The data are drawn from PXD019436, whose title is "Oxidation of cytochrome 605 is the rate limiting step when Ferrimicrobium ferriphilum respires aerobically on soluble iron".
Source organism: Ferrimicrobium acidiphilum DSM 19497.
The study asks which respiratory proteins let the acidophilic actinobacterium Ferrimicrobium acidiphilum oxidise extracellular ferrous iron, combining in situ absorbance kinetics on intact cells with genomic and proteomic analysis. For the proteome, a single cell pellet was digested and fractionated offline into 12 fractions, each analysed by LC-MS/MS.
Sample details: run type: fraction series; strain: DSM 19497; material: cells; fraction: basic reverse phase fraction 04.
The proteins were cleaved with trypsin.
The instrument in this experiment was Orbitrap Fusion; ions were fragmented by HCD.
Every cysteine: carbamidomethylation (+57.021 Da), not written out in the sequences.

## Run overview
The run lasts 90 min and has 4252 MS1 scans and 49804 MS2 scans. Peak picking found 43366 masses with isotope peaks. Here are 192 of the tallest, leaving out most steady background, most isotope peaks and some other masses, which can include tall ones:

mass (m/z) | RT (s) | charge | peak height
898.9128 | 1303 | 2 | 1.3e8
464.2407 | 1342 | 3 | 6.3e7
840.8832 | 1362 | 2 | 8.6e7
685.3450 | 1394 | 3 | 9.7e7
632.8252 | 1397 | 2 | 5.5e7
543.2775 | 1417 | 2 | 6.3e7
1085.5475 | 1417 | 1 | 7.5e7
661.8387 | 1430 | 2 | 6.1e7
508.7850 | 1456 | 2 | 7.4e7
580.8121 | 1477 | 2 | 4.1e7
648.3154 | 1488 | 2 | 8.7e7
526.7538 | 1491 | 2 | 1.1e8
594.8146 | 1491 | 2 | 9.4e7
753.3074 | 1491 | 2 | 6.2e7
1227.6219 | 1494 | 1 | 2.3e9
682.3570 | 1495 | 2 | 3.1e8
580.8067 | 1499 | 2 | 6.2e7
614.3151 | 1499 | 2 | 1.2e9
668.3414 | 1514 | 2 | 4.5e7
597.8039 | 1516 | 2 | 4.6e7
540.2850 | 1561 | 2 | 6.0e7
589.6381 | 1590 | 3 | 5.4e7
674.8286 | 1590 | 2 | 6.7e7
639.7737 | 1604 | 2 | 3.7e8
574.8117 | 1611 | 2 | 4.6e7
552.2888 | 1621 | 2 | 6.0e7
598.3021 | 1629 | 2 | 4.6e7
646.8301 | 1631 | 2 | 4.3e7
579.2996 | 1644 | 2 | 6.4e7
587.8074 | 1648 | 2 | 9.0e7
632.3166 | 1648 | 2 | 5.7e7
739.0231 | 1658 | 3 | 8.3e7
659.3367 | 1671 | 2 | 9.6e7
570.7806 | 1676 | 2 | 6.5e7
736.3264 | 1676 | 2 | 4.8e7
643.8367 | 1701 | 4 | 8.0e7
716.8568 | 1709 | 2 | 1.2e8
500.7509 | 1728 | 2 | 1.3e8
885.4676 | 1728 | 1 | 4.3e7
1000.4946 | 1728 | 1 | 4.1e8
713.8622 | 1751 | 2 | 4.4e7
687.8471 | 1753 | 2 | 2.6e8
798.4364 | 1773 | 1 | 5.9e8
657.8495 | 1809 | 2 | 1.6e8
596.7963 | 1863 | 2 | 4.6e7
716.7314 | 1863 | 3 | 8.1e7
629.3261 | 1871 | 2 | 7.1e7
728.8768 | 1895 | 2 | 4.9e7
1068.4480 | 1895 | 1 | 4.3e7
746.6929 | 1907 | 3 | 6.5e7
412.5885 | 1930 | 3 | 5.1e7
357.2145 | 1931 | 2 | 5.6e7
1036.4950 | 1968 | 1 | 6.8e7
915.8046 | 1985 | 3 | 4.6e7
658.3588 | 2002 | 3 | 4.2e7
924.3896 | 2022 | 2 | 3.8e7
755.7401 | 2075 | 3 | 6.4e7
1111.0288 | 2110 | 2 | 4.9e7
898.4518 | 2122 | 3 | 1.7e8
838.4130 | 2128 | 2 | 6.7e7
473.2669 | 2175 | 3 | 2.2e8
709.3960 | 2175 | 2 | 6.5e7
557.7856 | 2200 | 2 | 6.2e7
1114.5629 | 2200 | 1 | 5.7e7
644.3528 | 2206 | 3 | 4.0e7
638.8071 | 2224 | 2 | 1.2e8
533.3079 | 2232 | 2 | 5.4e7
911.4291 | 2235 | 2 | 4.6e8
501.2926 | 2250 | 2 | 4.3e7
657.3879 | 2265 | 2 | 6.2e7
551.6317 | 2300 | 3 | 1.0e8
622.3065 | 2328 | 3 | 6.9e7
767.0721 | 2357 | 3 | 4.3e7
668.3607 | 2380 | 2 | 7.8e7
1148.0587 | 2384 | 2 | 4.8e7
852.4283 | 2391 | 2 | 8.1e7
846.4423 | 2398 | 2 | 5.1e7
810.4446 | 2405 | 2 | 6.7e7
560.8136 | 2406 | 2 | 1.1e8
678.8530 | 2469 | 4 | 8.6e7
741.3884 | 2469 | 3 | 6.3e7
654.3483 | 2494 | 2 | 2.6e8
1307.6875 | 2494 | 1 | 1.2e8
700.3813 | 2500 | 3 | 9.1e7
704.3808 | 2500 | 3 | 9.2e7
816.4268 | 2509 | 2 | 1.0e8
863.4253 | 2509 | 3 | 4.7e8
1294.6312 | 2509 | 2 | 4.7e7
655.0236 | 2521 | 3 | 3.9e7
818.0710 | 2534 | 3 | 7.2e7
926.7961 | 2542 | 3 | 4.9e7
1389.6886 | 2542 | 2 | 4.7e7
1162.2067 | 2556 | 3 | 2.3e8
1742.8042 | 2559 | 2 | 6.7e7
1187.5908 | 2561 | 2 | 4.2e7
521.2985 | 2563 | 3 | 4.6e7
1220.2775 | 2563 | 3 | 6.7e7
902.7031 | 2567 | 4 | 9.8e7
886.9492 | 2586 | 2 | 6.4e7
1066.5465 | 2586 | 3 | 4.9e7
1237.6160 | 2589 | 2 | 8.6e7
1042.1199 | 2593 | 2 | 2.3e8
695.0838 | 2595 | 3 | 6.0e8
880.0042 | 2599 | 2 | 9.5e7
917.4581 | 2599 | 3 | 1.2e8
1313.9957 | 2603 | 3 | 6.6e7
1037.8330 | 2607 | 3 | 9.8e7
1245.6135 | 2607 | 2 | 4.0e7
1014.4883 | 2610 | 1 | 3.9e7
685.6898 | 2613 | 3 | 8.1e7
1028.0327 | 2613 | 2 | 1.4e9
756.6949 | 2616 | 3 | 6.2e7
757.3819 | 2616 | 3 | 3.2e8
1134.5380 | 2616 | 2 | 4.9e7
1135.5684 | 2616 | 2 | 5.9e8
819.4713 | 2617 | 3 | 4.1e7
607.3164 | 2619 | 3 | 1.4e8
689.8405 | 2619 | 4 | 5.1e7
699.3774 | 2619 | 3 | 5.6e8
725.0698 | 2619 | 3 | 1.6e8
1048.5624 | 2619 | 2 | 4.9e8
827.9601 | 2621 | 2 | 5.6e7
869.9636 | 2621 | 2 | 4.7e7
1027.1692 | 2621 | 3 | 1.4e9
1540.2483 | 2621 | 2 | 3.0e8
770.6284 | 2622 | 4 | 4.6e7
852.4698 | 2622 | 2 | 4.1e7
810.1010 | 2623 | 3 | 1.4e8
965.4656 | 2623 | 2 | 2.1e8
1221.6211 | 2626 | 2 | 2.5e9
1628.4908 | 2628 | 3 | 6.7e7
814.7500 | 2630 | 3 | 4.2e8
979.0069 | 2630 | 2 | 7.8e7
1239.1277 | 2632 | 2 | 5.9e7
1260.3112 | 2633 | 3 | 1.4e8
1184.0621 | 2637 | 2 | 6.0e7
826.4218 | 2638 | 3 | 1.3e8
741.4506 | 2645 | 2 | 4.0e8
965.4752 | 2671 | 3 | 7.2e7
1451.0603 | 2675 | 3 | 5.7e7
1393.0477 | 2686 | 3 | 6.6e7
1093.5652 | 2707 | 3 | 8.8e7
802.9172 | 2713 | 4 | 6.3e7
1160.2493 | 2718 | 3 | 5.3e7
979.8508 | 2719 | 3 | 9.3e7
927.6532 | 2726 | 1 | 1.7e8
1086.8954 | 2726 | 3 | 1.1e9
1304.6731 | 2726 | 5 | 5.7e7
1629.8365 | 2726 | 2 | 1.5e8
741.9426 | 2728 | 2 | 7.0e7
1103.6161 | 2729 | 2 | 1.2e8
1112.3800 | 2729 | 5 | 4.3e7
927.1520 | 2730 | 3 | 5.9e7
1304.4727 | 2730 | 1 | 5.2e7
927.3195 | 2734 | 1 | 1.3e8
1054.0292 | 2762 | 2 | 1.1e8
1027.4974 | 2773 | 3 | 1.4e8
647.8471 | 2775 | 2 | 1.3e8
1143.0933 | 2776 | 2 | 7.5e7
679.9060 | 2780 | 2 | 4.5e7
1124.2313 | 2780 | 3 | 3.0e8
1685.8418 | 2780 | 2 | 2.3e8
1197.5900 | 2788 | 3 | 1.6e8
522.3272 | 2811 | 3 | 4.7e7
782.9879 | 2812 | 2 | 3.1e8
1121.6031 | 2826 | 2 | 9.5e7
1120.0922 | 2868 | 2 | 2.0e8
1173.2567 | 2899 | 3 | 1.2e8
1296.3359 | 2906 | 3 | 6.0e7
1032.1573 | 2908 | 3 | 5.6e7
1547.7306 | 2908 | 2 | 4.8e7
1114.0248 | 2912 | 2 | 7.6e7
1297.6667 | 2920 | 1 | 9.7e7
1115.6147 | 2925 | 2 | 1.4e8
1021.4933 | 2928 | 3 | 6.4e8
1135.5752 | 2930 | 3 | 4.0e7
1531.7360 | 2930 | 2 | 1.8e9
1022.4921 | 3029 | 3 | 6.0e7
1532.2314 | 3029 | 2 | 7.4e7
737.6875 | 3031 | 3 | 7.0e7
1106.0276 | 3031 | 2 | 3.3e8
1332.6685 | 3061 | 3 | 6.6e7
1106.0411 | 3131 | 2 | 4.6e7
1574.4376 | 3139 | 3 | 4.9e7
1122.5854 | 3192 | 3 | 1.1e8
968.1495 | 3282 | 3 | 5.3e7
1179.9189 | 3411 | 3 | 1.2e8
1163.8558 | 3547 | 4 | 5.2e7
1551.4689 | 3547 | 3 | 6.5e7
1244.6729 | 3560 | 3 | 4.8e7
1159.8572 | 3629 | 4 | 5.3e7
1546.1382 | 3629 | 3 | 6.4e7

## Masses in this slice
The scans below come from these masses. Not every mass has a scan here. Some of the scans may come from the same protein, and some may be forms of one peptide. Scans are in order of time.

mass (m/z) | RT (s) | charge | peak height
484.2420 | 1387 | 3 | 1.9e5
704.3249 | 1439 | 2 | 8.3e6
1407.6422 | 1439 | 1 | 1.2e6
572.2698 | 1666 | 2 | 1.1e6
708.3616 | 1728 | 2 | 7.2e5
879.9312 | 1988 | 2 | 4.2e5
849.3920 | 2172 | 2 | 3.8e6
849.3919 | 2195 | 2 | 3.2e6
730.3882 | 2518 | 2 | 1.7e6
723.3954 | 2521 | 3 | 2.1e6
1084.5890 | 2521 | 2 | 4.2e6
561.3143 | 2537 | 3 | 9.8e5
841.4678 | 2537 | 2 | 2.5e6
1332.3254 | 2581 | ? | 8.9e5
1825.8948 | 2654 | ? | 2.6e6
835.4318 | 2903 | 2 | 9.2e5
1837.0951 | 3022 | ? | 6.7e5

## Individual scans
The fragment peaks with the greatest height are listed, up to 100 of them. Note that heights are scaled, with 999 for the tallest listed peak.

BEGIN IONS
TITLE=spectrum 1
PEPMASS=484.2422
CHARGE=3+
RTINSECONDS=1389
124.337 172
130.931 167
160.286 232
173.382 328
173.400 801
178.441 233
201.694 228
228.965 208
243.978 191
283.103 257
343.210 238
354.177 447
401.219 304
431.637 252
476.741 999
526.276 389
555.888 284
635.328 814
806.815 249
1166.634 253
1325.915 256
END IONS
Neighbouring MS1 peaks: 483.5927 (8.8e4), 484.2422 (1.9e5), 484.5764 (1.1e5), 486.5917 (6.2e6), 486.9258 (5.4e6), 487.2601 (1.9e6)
Labelled peaks: b3-H2O 283.103 | y3 401.219 | y8²⁺ 476.741 | y9²⁺ 526.276 | y5 635.328
Putative peptide: EGNVVGLM[Oxidation]PHPER, 90%
Protein: Phosphoribosylformylglycinamidine synthase subunit PurQ (purQ, A0A0D8FYA0)

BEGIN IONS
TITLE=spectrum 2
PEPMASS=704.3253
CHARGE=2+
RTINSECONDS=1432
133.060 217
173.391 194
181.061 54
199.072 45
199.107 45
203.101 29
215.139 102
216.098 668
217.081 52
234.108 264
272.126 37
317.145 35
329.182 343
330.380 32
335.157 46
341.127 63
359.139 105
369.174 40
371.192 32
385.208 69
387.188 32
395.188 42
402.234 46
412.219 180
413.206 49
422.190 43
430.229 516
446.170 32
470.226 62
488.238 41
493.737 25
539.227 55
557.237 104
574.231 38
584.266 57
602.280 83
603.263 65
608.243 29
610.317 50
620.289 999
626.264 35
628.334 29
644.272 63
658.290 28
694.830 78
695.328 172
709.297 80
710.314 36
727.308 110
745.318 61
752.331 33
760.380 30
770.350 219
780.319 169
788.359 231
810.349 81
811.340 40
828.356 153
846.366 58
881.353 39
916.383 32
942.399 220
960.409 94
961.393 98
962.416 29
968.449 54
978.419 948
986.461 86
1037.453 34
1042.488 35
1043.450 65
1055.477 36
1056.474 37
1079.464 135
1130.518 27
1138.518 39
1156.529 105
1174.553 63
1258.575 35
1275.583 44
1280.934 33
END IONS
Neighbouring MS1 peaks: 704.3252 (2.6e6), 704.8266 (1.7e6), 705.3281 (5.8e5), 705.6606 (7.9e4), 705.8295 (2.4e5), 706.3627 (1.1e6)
Labelled peaks: y1 133.060 | b2-NH3 199.072 | int TP 199.107 | int TT 203.101 | int LT 215.139 | b2 216.098 | y2-NH3 217.081 | y2 234.108 | y3-H2O 317.145 | b3 329.182 | y3 335.157 | int PTC-H2O 341.127 | int PTC 359.139 | int PTST 387.188 | a4 402.234 | b4-H2O 412.219 | b4-NH3 413.206 | y4 422.190 | b4 430.229 | int CPTS 446.170 | int PTSTT 488.238 | int PTCPT 557.237 | y6-H2O 602.280 | y6-NH3 603.263 | b6-H2O 610.317 | y6 620.289 | b6 628.334 | int PTCPTS 644.272 | b7-H2O 770.350 | y7 780.319 | b7 788.359 | y9-H2O 960.409 | y9-NH3 961.393 | b9-H2O 968.449 | y9 978.419 | b9 986.461 | b10-H2O 1055.477 | b10-NH3 1056.474 | y10 1079.464 | b11-H2O 1156.529 | b12 1275.583
Putative peptide: SQLTPTCPTSTTN, 99%
Protein: Protein translocase subunit SecD (secD, A0A0D8FXC6)

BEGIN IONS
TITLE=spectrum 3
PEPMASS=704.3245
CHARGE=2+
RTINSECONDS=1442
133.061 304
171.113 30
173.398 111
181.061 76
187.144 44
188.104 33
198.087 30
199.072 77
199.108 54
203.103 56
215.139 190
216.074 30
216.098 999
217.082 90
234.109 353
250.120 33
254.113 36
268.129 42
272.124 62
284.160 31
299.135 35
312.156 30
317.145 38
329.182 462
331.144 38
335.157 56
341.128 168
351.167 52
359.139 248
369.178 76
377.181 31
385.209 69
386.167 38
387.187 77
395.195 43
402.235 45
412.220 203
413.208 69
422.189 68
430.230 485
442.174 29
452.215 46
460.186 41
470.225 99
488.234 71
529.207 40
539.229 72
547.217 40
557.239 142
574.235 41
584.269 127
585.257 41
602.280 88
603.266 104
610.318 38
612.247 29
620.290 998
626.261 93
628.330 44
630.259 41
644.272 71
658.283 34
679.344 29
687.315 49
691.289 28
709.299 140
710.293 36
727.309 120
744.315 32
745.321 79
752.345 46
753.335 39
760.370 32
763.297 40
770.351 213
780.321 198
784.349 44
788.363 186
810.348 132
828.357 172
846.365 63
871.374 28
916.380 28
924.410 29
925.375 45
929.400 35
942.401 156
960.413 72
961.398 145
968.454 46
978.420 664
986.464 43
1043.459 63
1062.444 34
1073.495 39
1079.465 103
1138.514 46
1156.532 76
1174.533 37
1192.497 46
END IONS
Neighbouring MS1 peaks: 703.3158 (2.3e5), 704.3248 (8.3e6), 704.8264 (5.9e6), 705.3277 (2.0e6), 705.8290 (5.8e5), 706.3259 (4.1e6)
The same precursor as scan 2 and at about the same time. The peaks in common include that scan's y1, y2, y3, y4, y6, y7, y9 and y10.
Labelled peaks: y1 133.061 | int TP-CO 171.113 | int LT-CO 187.144 | a2 188.104 | b2-H2O 198.087 | b2-NH3 199.072 | int TP 199.108 | int TT 203.103 | int LT 215.139 | b2 216.098 | y2-NH3 217.082 | y2 234.109 | b3-NH3 312.156 | y3-H2O 317.145 | b3 329.182 | y3 335.157 | int PTC-H2O 341.128 | int PTC 359.139 | int PTST 387.187 | a4 402.235 | b4-H2O 412.220 | b4-NH3 413.208 | y4 422.189 | b4 430.230 | int TPTC 460.186 | int PTSTT 488.234 | int PTCPT 557.239 | y6-H2O 602.280 | y6-NH3 603.266 | b6-H2O 610.318 | y6 620.290 | b6 628.330 | int PTCPTS 644.272 | a7 760.370 | y7-NH3 763.297 | b7-H2O 770.351 | y7 780.321 | b7 788.363 | y9-H2O 960.413 | y9-NH3 961.398 | b9-H2O 968.454 | y9 978.420 | b9 986.464 | y10-NH3 1062.444 | b10 1073.495 | y10 1079.465 | b11-H2O 1156.532 | b11 1174.533
Putative peptide: SQLTPTCPTSTTN, 99%
Protein: Protein translocase subunit SecD (secD, A0A0D8FXC6)

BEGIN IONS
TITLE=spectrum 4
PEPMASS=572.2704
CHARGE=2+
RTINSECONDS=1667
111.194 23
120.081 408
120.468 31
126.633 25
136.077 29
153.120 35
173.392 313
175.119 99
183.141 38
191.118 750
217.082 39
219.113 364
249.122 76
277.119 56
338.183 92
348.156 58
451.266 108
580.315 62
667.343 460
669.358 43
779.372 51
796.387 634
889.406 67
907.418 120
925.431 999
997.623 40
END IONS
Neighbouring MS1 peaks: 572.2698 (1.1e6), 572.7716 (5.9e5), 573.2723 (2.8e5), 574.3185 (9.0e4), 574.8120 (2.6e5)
Labelled peaks: imm. F 120.081 | imm. Y 136.077 | y1 175.119 | a2 191.118 | int ES 217.082 | b2 219.113 | int FQ[Deamidated]-CO 249.122 | int FQ[Deamidated] 277.119 | y2 338.183 | b3 348.156 | y3 451.266 | y4 580.315 | y5 667.343 | y6 796.387 | y7-H2O 907.418 | y7 925.431
Putative peptide: AFQ[Deamidated]ESQ[Deamidated]IYR, 99%
Protein: Glucose-6-phosphate 1-dehydrogenase (zwf1, A0A0D8FXE6)

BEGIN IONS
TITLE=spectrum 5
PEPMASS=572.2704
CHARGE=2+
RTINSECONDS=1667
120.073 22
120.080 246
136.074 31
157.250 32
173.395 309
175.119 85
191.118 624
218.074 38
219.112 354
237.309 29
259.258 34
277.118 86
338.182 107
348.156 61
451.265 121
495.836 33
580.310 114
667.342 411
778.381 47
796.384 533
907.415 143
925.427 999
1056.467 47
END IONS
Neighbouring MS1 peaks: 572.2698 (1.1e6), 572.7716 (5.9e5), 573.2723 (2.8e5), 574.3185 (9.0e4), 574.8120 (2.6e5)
Same precursor as scan 4 and at about the same time. The peaks in common include scan 4's b3, y1, y2, y3, y4, y5, y6 and y7.
Labelled peaks: imm. F 120.080 | imm. Y 136.074 | y1 175.119 | a2 191.118 | b2 219.112 | int FQ[Deamidated] 277.118 | y2 338.182 | b3 348.156 | y3 451.265 | y4 580.310 | y5 667.342 | y6-H2O 778.381 | y6 796.384 | y7-H2O 907.415 | y7 925.427
Putative peptide: AFQ[Deamidated]ESQ[Deamidated]IYR, 99%
Protein: Glucose-6-phosphate 1-dehydrogenase (zwf1, A0A0D8FXE6)

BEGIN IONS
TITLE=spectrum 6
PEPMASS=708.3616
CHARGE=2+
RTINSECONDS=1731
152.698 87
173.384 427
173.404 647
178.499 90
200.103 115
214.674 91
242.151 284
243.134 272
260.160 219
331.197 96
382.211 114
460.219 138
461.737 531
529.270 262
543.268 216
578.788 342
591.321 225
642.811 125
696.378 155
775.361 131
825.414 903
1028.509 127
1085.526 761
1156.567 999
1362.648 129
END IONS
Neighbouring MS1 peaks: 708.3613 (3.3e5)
Labelled peaks: int AQ 200.103 | y2-H2O 242.151 | y2-NH3 243.134 | y2 260.160 | y3 331.197 | b5 382.211 | int PYAQ 460.219 | b10²⁺ 461.737 | b11²⁺ 543.268 | b12²⁺ 578.788 | y5 591.321 | b13²⁺ 642.811 | b8 696.378 | b9 825.414 | b11 1085.526 | b12 1156.567
Putative peptide: AGGPVKGEEPYAQL, 99%
Protein: Glucose-6-phosphate 1-dehydrogenase (zwf1, A0A0D8FXE6)

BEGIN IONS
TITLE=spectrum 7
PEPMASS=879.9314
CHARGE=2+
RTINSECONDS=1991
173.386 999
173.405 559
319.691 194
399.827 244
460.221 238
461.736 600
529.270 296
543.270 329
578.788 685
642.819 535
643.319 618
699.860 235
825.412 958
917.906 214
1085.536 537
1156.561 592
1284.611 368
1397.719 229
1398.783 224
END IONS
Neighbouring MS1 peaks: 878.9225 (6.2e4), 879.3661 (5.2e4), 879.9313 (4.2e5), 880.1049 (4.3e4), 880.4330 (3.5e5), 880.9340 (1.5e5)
Compared with scan 6, the neutral mass is about 343.14 Da heavier. Recurring here: scan 6's b9, b10²⁺, b11, b11²⁺, b12, b12²⁺ and b13²⁺.
Labelled peaks: int PYAQ 460.221 | b10²⁺ 461.736 | b11²⁺ 543.270 | b12²⁺ 578.788 | b13²⁺ 642.819 | b13²⁺ M+1 643.319 | b9 825.412 | b11 1085.536 | b12 1156.561 | b13 1284.611 | b14 1397.719
Putative peptide: AGGPVKGEEPYAQLIDD, 90%
Protein: Glucose-6-phosphate 1-dehydrogenase (zwf1, A0A0D8FXE6)

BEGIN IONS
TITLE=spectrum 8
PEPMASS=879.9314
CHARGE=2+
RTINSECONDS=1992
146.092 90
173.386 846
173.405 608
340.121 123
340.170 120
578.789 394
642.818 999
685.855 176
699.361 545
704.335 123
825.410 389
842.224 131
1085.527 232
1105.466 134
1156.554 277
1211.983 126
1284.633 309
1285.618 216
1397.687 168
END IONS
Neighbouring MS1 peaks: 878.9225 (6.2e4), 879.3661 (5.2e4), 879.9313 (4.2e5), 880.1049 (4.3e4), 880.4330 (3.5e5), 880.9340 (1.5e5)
Same precursor as scan 7 and at about the same time. Recurring here: that scan's b9, b11, b12, b12²⁺, b13 and b13²⁺.
Labelled peaks: b8-NH3²⁺ 340.170 | b12²⁺ 578.789 | b13²⁺ 642.818 | b14²⁺ 699.361 | b9 825.410 | b11 1085.527 | b12 1156.554 | b13 1284.633 | b14 1397.687
Putative peptide: AGGPVKGEEPYAQLIDD, 85%
Protein: Glucose-6-phosphate 1-dehydrogenase (zwf1, A0A0D8FXE6)

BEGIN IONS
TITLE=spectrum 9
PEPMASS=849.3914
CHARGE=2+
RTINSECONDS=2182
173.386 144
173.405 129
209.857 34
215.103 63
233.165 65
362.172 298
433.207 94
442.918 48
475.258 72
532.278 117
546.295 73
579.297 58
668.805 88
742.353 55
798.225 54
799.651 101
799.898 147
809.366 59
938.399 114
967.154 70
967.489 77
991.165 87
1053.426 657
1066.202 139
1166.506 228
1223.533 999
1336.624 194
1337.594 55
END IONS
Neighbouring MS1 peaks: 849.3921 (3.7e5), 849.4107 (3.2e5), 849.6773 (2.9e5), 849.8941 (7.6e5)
Labelled peaks: b2 215.103 | b3 362.172 | int DFLG 433.207 | b4 475.258 | b5 532.278 | y5 579.297 | y12²⁺ 668.805 | y13²⁺ 742.353 | y8 938.399 | y9 1053.426 | y10 1166.506 | y11 1223.533 | y12 1336.624
Putative peptide: VDFLGIDEN[Deamidated]DTETTK, 95%
Protein: Thiol-disulfide oxidoreductase ResA (resA, A0A0D8FRP4)

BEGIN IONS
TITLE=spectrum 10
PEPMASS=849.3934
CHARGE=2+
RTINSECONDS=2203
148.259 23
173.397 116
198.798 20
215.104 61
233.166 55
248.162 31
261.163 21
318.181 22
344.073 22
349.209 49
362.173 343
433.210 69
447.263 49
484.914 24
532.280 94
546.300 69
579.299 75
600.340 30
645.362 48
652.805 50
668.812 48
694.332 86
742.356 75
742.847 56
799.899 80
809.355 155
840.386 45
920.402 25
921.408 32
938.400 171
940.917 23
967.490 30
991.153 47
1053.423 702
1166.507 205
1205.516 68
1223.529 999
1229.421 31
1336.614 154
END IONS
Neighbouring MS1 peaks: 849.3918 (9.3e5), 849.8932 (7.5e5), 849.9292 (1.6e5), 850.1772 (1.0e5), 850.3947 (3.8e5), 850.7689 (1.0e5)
Same precursor as scan 9 and at about the same time. Recurring here: that scan's b5, y5, y8, y9, y10, y11, y12 and y12²⁺.
Labelled peaks: b2 215.104 | int FL-CO 233.166 | y2 248.162 | int FL 261.163 | int FLG 318.181 | y3 349.209 | b3 362.173 | int DFLG 433.210 | b5 532.280 | y5 579.299 | b6 645.362 | y12²⁺ 668.812 | y6 694.332 | y7 809.355 | precursor-H2O²⁺ 840.386 | y8 938.400 | y9 1053.423 | y10 1166.507 | y11-H2O 1205.516 | y11 1223.529 | y12 1336.614
Putative peptide: VDFLGIDEN[Deamidated]DTETTK, 99%
Protein: Thiol-disulfide oxidoreductase ResA (resA, A0A0D8FRP4)

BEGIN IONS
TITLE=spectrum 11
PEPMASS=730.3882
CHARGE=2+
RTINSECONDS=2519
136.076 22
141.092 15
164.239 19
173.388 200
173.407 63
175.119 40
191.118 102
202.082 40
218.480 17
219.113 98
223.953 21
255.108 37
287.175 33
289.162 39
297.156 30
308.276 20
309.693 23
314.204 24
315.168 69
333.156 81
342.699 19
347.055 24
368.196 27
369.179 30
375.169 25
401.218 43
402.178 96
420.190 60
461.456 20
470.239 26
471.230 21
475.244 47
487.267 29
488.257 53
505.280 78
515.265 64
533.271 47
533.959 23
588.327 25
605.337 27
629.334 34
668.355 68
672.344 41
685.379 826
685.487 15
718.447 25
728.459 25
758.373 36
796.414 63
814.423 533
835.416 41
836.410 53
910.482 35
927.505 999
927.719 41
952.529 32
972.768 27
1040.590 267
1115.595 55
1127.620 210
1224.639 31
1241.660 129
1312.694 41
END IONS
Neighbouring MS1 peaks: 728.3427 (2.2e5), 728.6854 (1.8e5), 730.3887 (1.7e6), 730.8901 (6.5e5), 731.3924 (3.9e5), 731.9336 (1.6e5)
Labelled peaks: y1 175.119 | a2 191.118 | int NS 202.082 | b2 219.113 | y2 289.162 | int NSI-H2O 297.156 | int NSI 315.168 | b3 333.156 | b4-H2O 402.178 | b4 420.190 | y3 475.244 | a5 505.280 | b5-H2O 515.265 | b5 533.271 | y4 588.327 | b6-NH3 629.334 | y5-NH3 668.355 | y5 685.379 | b7-NH3 758.373 | y6-H2O 796.414 | y6 814.423 | y7-NH3 910.482 | y7 927.505 | y8 1040.590 | y9 1127.620 | y10-NH3 1224.639 | y10 1241.660 | y11 1312.694
Putative peptide: FANSILEPLWNR, 60% or FANSLLEPLWNR, 40%
I/L variants: identical fragment masses.
Protein: Glucose-6-phosphate 1-dehydrogenase (zwf1, A0A0D8FXE6)

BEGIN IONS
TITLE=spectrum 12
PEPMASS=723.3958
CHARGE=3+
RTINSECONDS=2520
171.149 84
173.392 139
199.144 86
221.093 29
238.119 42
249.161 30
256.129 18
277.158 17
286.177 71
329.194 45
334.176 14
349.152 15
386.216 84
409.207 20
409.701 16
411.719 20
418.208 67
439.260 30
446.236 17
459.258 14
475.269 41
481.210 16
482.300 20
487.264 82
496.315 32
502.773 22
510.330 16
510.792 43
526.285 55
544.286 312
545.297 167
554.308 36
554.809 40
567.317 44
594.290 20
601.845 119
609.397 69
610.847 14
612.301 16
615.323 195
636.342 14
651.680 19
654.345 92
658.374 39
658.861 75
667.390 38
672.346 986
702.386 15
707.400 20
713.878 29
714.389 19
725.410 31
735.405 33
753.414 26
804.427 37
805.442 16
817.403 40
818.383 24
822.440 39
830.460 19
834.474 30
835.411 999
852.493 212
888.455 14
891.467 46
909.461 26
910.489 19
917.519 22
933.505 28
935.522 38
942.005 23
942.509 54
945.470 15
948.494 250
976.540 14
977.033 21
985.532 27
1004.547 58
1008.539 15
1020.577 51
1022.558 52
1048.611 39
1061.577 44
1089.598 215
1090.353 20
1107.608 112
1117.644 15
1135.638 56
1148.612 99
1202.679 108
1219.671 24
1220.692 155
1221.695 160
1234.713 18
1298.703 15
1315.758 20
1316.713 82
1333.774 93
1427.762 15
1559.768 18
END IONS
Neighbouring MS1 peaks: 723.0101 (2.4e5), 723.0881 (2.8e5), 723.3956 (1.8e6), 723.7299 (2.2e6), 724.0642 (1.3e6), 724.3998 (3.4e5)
Labelled peaks: a2 171.149 | b2 199.144 | int YG 221.093 | int PAS-H2O 238.119 | int LY-CO 249.161 | int PAS 256.129 | int LY 277.158 | b3 286.177 | y3 329.194 | int LYG 334.176 | int YGAG 349.152 | y4 386.216 | y9-H2O²⁺ 409.207 | y9²⁺ 418.208 | int PLLD 439.260 | int PASLL 482.300 | y5 487.264 | b5 496.315 | y6 544.286 | int PLLDQ 567.317 | b6 609.397 | y7 615.323 | y14²⁺ 658.861 | y8 672.346 | y15-H2O²⁺ 713.878 | y9-H2O 817.403 | y9-NH3 818.383 | b8-H2O 834.474 | y9 835.411 | b8 852.493 | y19²⁺ 942.005 | y10 948.494 | y20²⁺ 985.532 | b10 1020.577 | y11 1061.577 | b11-H2O 1089.598 | b11 1107.608 | y12 1148.612 | b12-H2O 1202.679 | b12 1220.692 | b12 M+1 1221.695 | b13-H2O 1315.758 | b13 1333.774
Putative peptide: VVSPLLDQPASLLYGAGTGGPR, 99%
Protein: Glucose-6-phosphate 1-dehydrogenase (zwf1, A0A0D8FXE6)

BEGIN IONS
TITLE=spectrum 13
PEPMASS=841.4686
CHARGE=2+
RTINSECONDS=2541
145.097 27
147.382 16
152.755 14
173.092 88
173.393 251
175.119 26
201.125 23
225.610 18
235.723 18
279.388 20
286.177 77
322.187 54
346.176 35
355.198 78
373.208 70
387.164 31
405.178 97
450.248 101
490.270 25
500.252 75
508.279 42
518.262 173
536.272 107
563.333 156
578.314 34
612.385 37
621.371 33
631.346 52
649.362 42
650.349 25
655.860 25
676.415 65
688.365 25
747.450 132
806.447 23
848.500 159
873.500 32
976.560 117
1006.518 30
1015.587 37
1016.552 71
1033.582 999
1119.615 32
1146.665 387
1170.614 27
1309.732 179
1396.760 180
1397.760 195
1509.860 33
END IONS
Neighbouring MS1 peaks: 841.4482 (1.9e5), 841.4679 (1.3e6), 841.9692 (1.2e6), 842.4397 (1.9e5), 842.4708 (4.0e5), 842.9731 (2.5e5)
Labelled peaks: a2 145.097 | b2 173.092 | y1 175.119 | int LS 201.125 | b3 286.177 | y2 322.187 | b4-H2O 355.198 | b4 373.208 | y3 450.248 | a5 508.279 | b5-H2O 518.262 | b5 536.272 | y4 563.333 | b6-H2O 631.346 | b6 649.362 | y5 676.415 | b7-H2O 688.365 | y6 747.450 | y7 848.500 | y8 976.560 | b10 1006.518 | y9-NH3 1016.552 | y9 1033.582 | b11 1119.615 | y10 1146.665 | y11 1309.732 | y12 1396.760 | y12 M+1 1397.760 | y13 1509.860
Putative peptide: TALSYIGQTAILQFR, 99%
Protein: Protein translocase subunit SecD (secD, A0A0D8FXC6)

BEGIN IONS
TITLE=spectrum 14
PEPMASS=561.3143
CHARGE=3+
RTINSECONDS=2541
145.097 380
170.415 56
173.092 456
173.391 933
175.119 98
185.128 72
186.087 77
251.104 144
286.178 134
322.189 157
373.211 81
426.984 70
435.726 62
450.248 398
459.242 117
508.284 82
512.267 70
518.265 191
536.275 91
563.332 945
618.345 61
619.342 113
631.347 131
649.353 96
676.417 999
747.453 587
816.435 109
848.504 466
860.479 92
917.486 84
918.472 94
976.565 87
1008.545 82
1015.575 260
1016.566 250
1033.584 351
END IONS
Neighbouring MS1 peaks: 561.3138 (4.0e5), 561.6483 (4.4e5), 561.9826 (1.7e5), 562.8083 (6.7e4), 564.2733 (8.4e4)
Same neutral mass as scan 13, in a different charge state and at about the same time. Recurring here: scan 13's y2, y3, y4, y5, y6, y7, y8 and y9.
Labelled peaks: a2 145.097 | b2 173.092 | y1 175.119 | int AL 185.128 | int GQ 186.087 | int SY 251.104 | b3 286.178 | y2 322.189 | b4 373.211 | y3 450.248 | y9-H2O²⁺ 508.284 | b5-H2O 518.265 | b5 536.275 | y4 563.332 | b6-H2O 631.347 | b6 649.353 | y5 676.417 | y6 747.453 | b8-H2O 816.435 | y7 848.504 | b9-H2O 917.486 | y8 976.565 | y9-H2O 1015.575 | y9-NH3 1016.566 | y9 1033.584
Putative peptide: TALSYIGQTAILQFR, 99%
Protein: Protein translocase subunit SecD (secD, A0A0D8FXC6)

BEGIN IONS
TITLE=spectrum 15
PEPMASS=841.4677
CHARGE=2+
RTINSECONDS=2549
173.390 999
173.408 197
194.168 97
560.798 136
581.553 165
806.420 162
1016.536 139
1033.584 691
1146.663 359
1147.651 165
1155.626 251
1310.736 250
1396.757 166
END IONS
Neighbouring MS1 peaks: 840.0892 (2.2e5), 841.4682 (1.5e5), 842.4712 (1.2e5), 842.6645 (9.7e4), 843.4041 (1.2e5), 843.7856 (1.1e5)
Same precursor as scan 13 and at about the same time. Shared peaks include scan 13's y9, y10 and y12.
Labelled peaks: y9-NH3 1016.536 | y9 1033.584 | y10 1146.663 | y12 1396.757
Putative peptide: TALSYIGQTAILQFR, 60%
Protein: Protein translocase subunit SecD (secD, A0A0D8FXC6), if the peptide is right

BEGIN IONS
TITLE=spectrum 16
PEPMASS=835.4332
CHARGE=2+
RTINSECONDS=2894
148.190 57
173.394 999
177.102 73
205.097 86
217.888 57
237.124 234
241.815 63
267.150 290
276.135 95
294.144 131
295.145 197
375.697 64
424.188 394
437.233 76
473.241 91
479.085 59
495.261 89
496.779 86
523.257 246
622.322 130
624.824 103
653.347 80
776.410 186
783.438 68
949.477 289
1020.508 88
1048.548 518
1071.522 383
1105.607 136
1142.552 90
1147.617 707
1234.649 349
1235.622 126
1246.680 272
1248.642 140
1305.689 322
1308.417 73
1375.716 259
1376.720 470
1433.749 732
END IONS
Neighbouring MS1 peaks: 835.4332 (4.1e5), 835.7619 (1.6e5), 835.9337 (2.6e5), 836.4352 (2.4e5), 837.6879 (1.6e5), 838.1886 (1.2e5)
Labelled peaks: int GF-CO 177.102 | int GF 205.097 | y2 237.124 | a2 267.150 | y3-H2O 276.135 | y3 294.144 | b2 295.145 | b3 424.188 | a4 495.261 | b4 523.257 | b5 622.322 | b11²⁺ 653.347 | y9 949.477 | y10 1048.548 | b9 1105.607 | y11 1147.617 | b10 1234.649 | y12 1246.680 | b11 1305.689 | y13 1375.716 | b12 1376.720 | b13 1433.749
Putative peptide: FFEVVVDRLEAAGFA, 99%
Protein: Glucose-6-phosphate 1-dehydrogenase (zwf1, A0A0D8FXE6)

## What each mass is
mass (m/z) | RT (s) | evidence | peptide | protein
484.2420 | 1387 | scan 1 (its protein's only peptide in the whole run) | EGNVVGLM[Oxidation]PHPER | purQ (rests on one peptide)
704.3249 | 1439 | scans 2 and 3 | SQLTPTCPTSTTN | secD
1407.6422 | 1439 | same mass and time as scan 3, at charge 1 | SQLTPTCPTSTTN | secD
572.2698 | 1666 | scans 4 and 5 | AFQ[Deamidated]ESQ[Deamidated]IYR | zwf1
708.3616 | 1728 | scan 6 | AGGPVKGEEPYAQL | zwf1
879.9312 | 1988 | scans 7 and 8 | AGGPVKGEEPYAQLIDD | zwf1
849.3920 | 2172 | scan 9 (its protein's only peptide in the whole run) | VDFLGIDEN[Deamidated]DTETTK | resA (rests on one peptide)
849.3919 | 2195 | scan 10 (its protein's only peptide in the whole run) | VDFLGIDEN[Deamidated]DTETTK | resA (rests on one peptide)
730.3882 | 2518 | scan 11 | FANSILEPLWNR (I or L uncertain) | zwf1
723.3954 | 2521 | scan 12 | VVSPLLDQPASLLYGAGTGGPR | zwf1
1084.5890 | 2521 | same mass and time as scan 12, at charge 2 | VVSPLLDQPASLLYGAGTGGPR | zwf1
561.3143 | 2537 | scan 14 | TALSYIGQTAILQFR | secD
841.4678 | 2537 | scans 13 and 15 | TALSYIGQTAILQFR | secD
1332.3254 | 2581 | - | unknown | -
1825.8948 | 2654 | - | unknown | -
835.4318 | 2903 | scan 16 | FFEVVVDRLEAAGFA | zwf1
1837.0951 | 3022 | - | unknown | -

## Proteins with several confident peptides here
- Scans 2, 3, 13 and 14: 2 peptides of Protein translocase subunit SecD (secD, A0A0D8FXC6). These scans cover residues 96-110 and 131-143 of its 500 residues. Scan 15 may belong here too.
- Scans 4, 5, 6, 7, 8, 11, 12 and 16: 6 peptides of Glucose-6-phosphate 1-dehydrogenase (zwf1, A0A0D8FXE6). These scans cover residues 113-127, 155-163, 181-192, 384-400 and 421-442 of its 455 residues.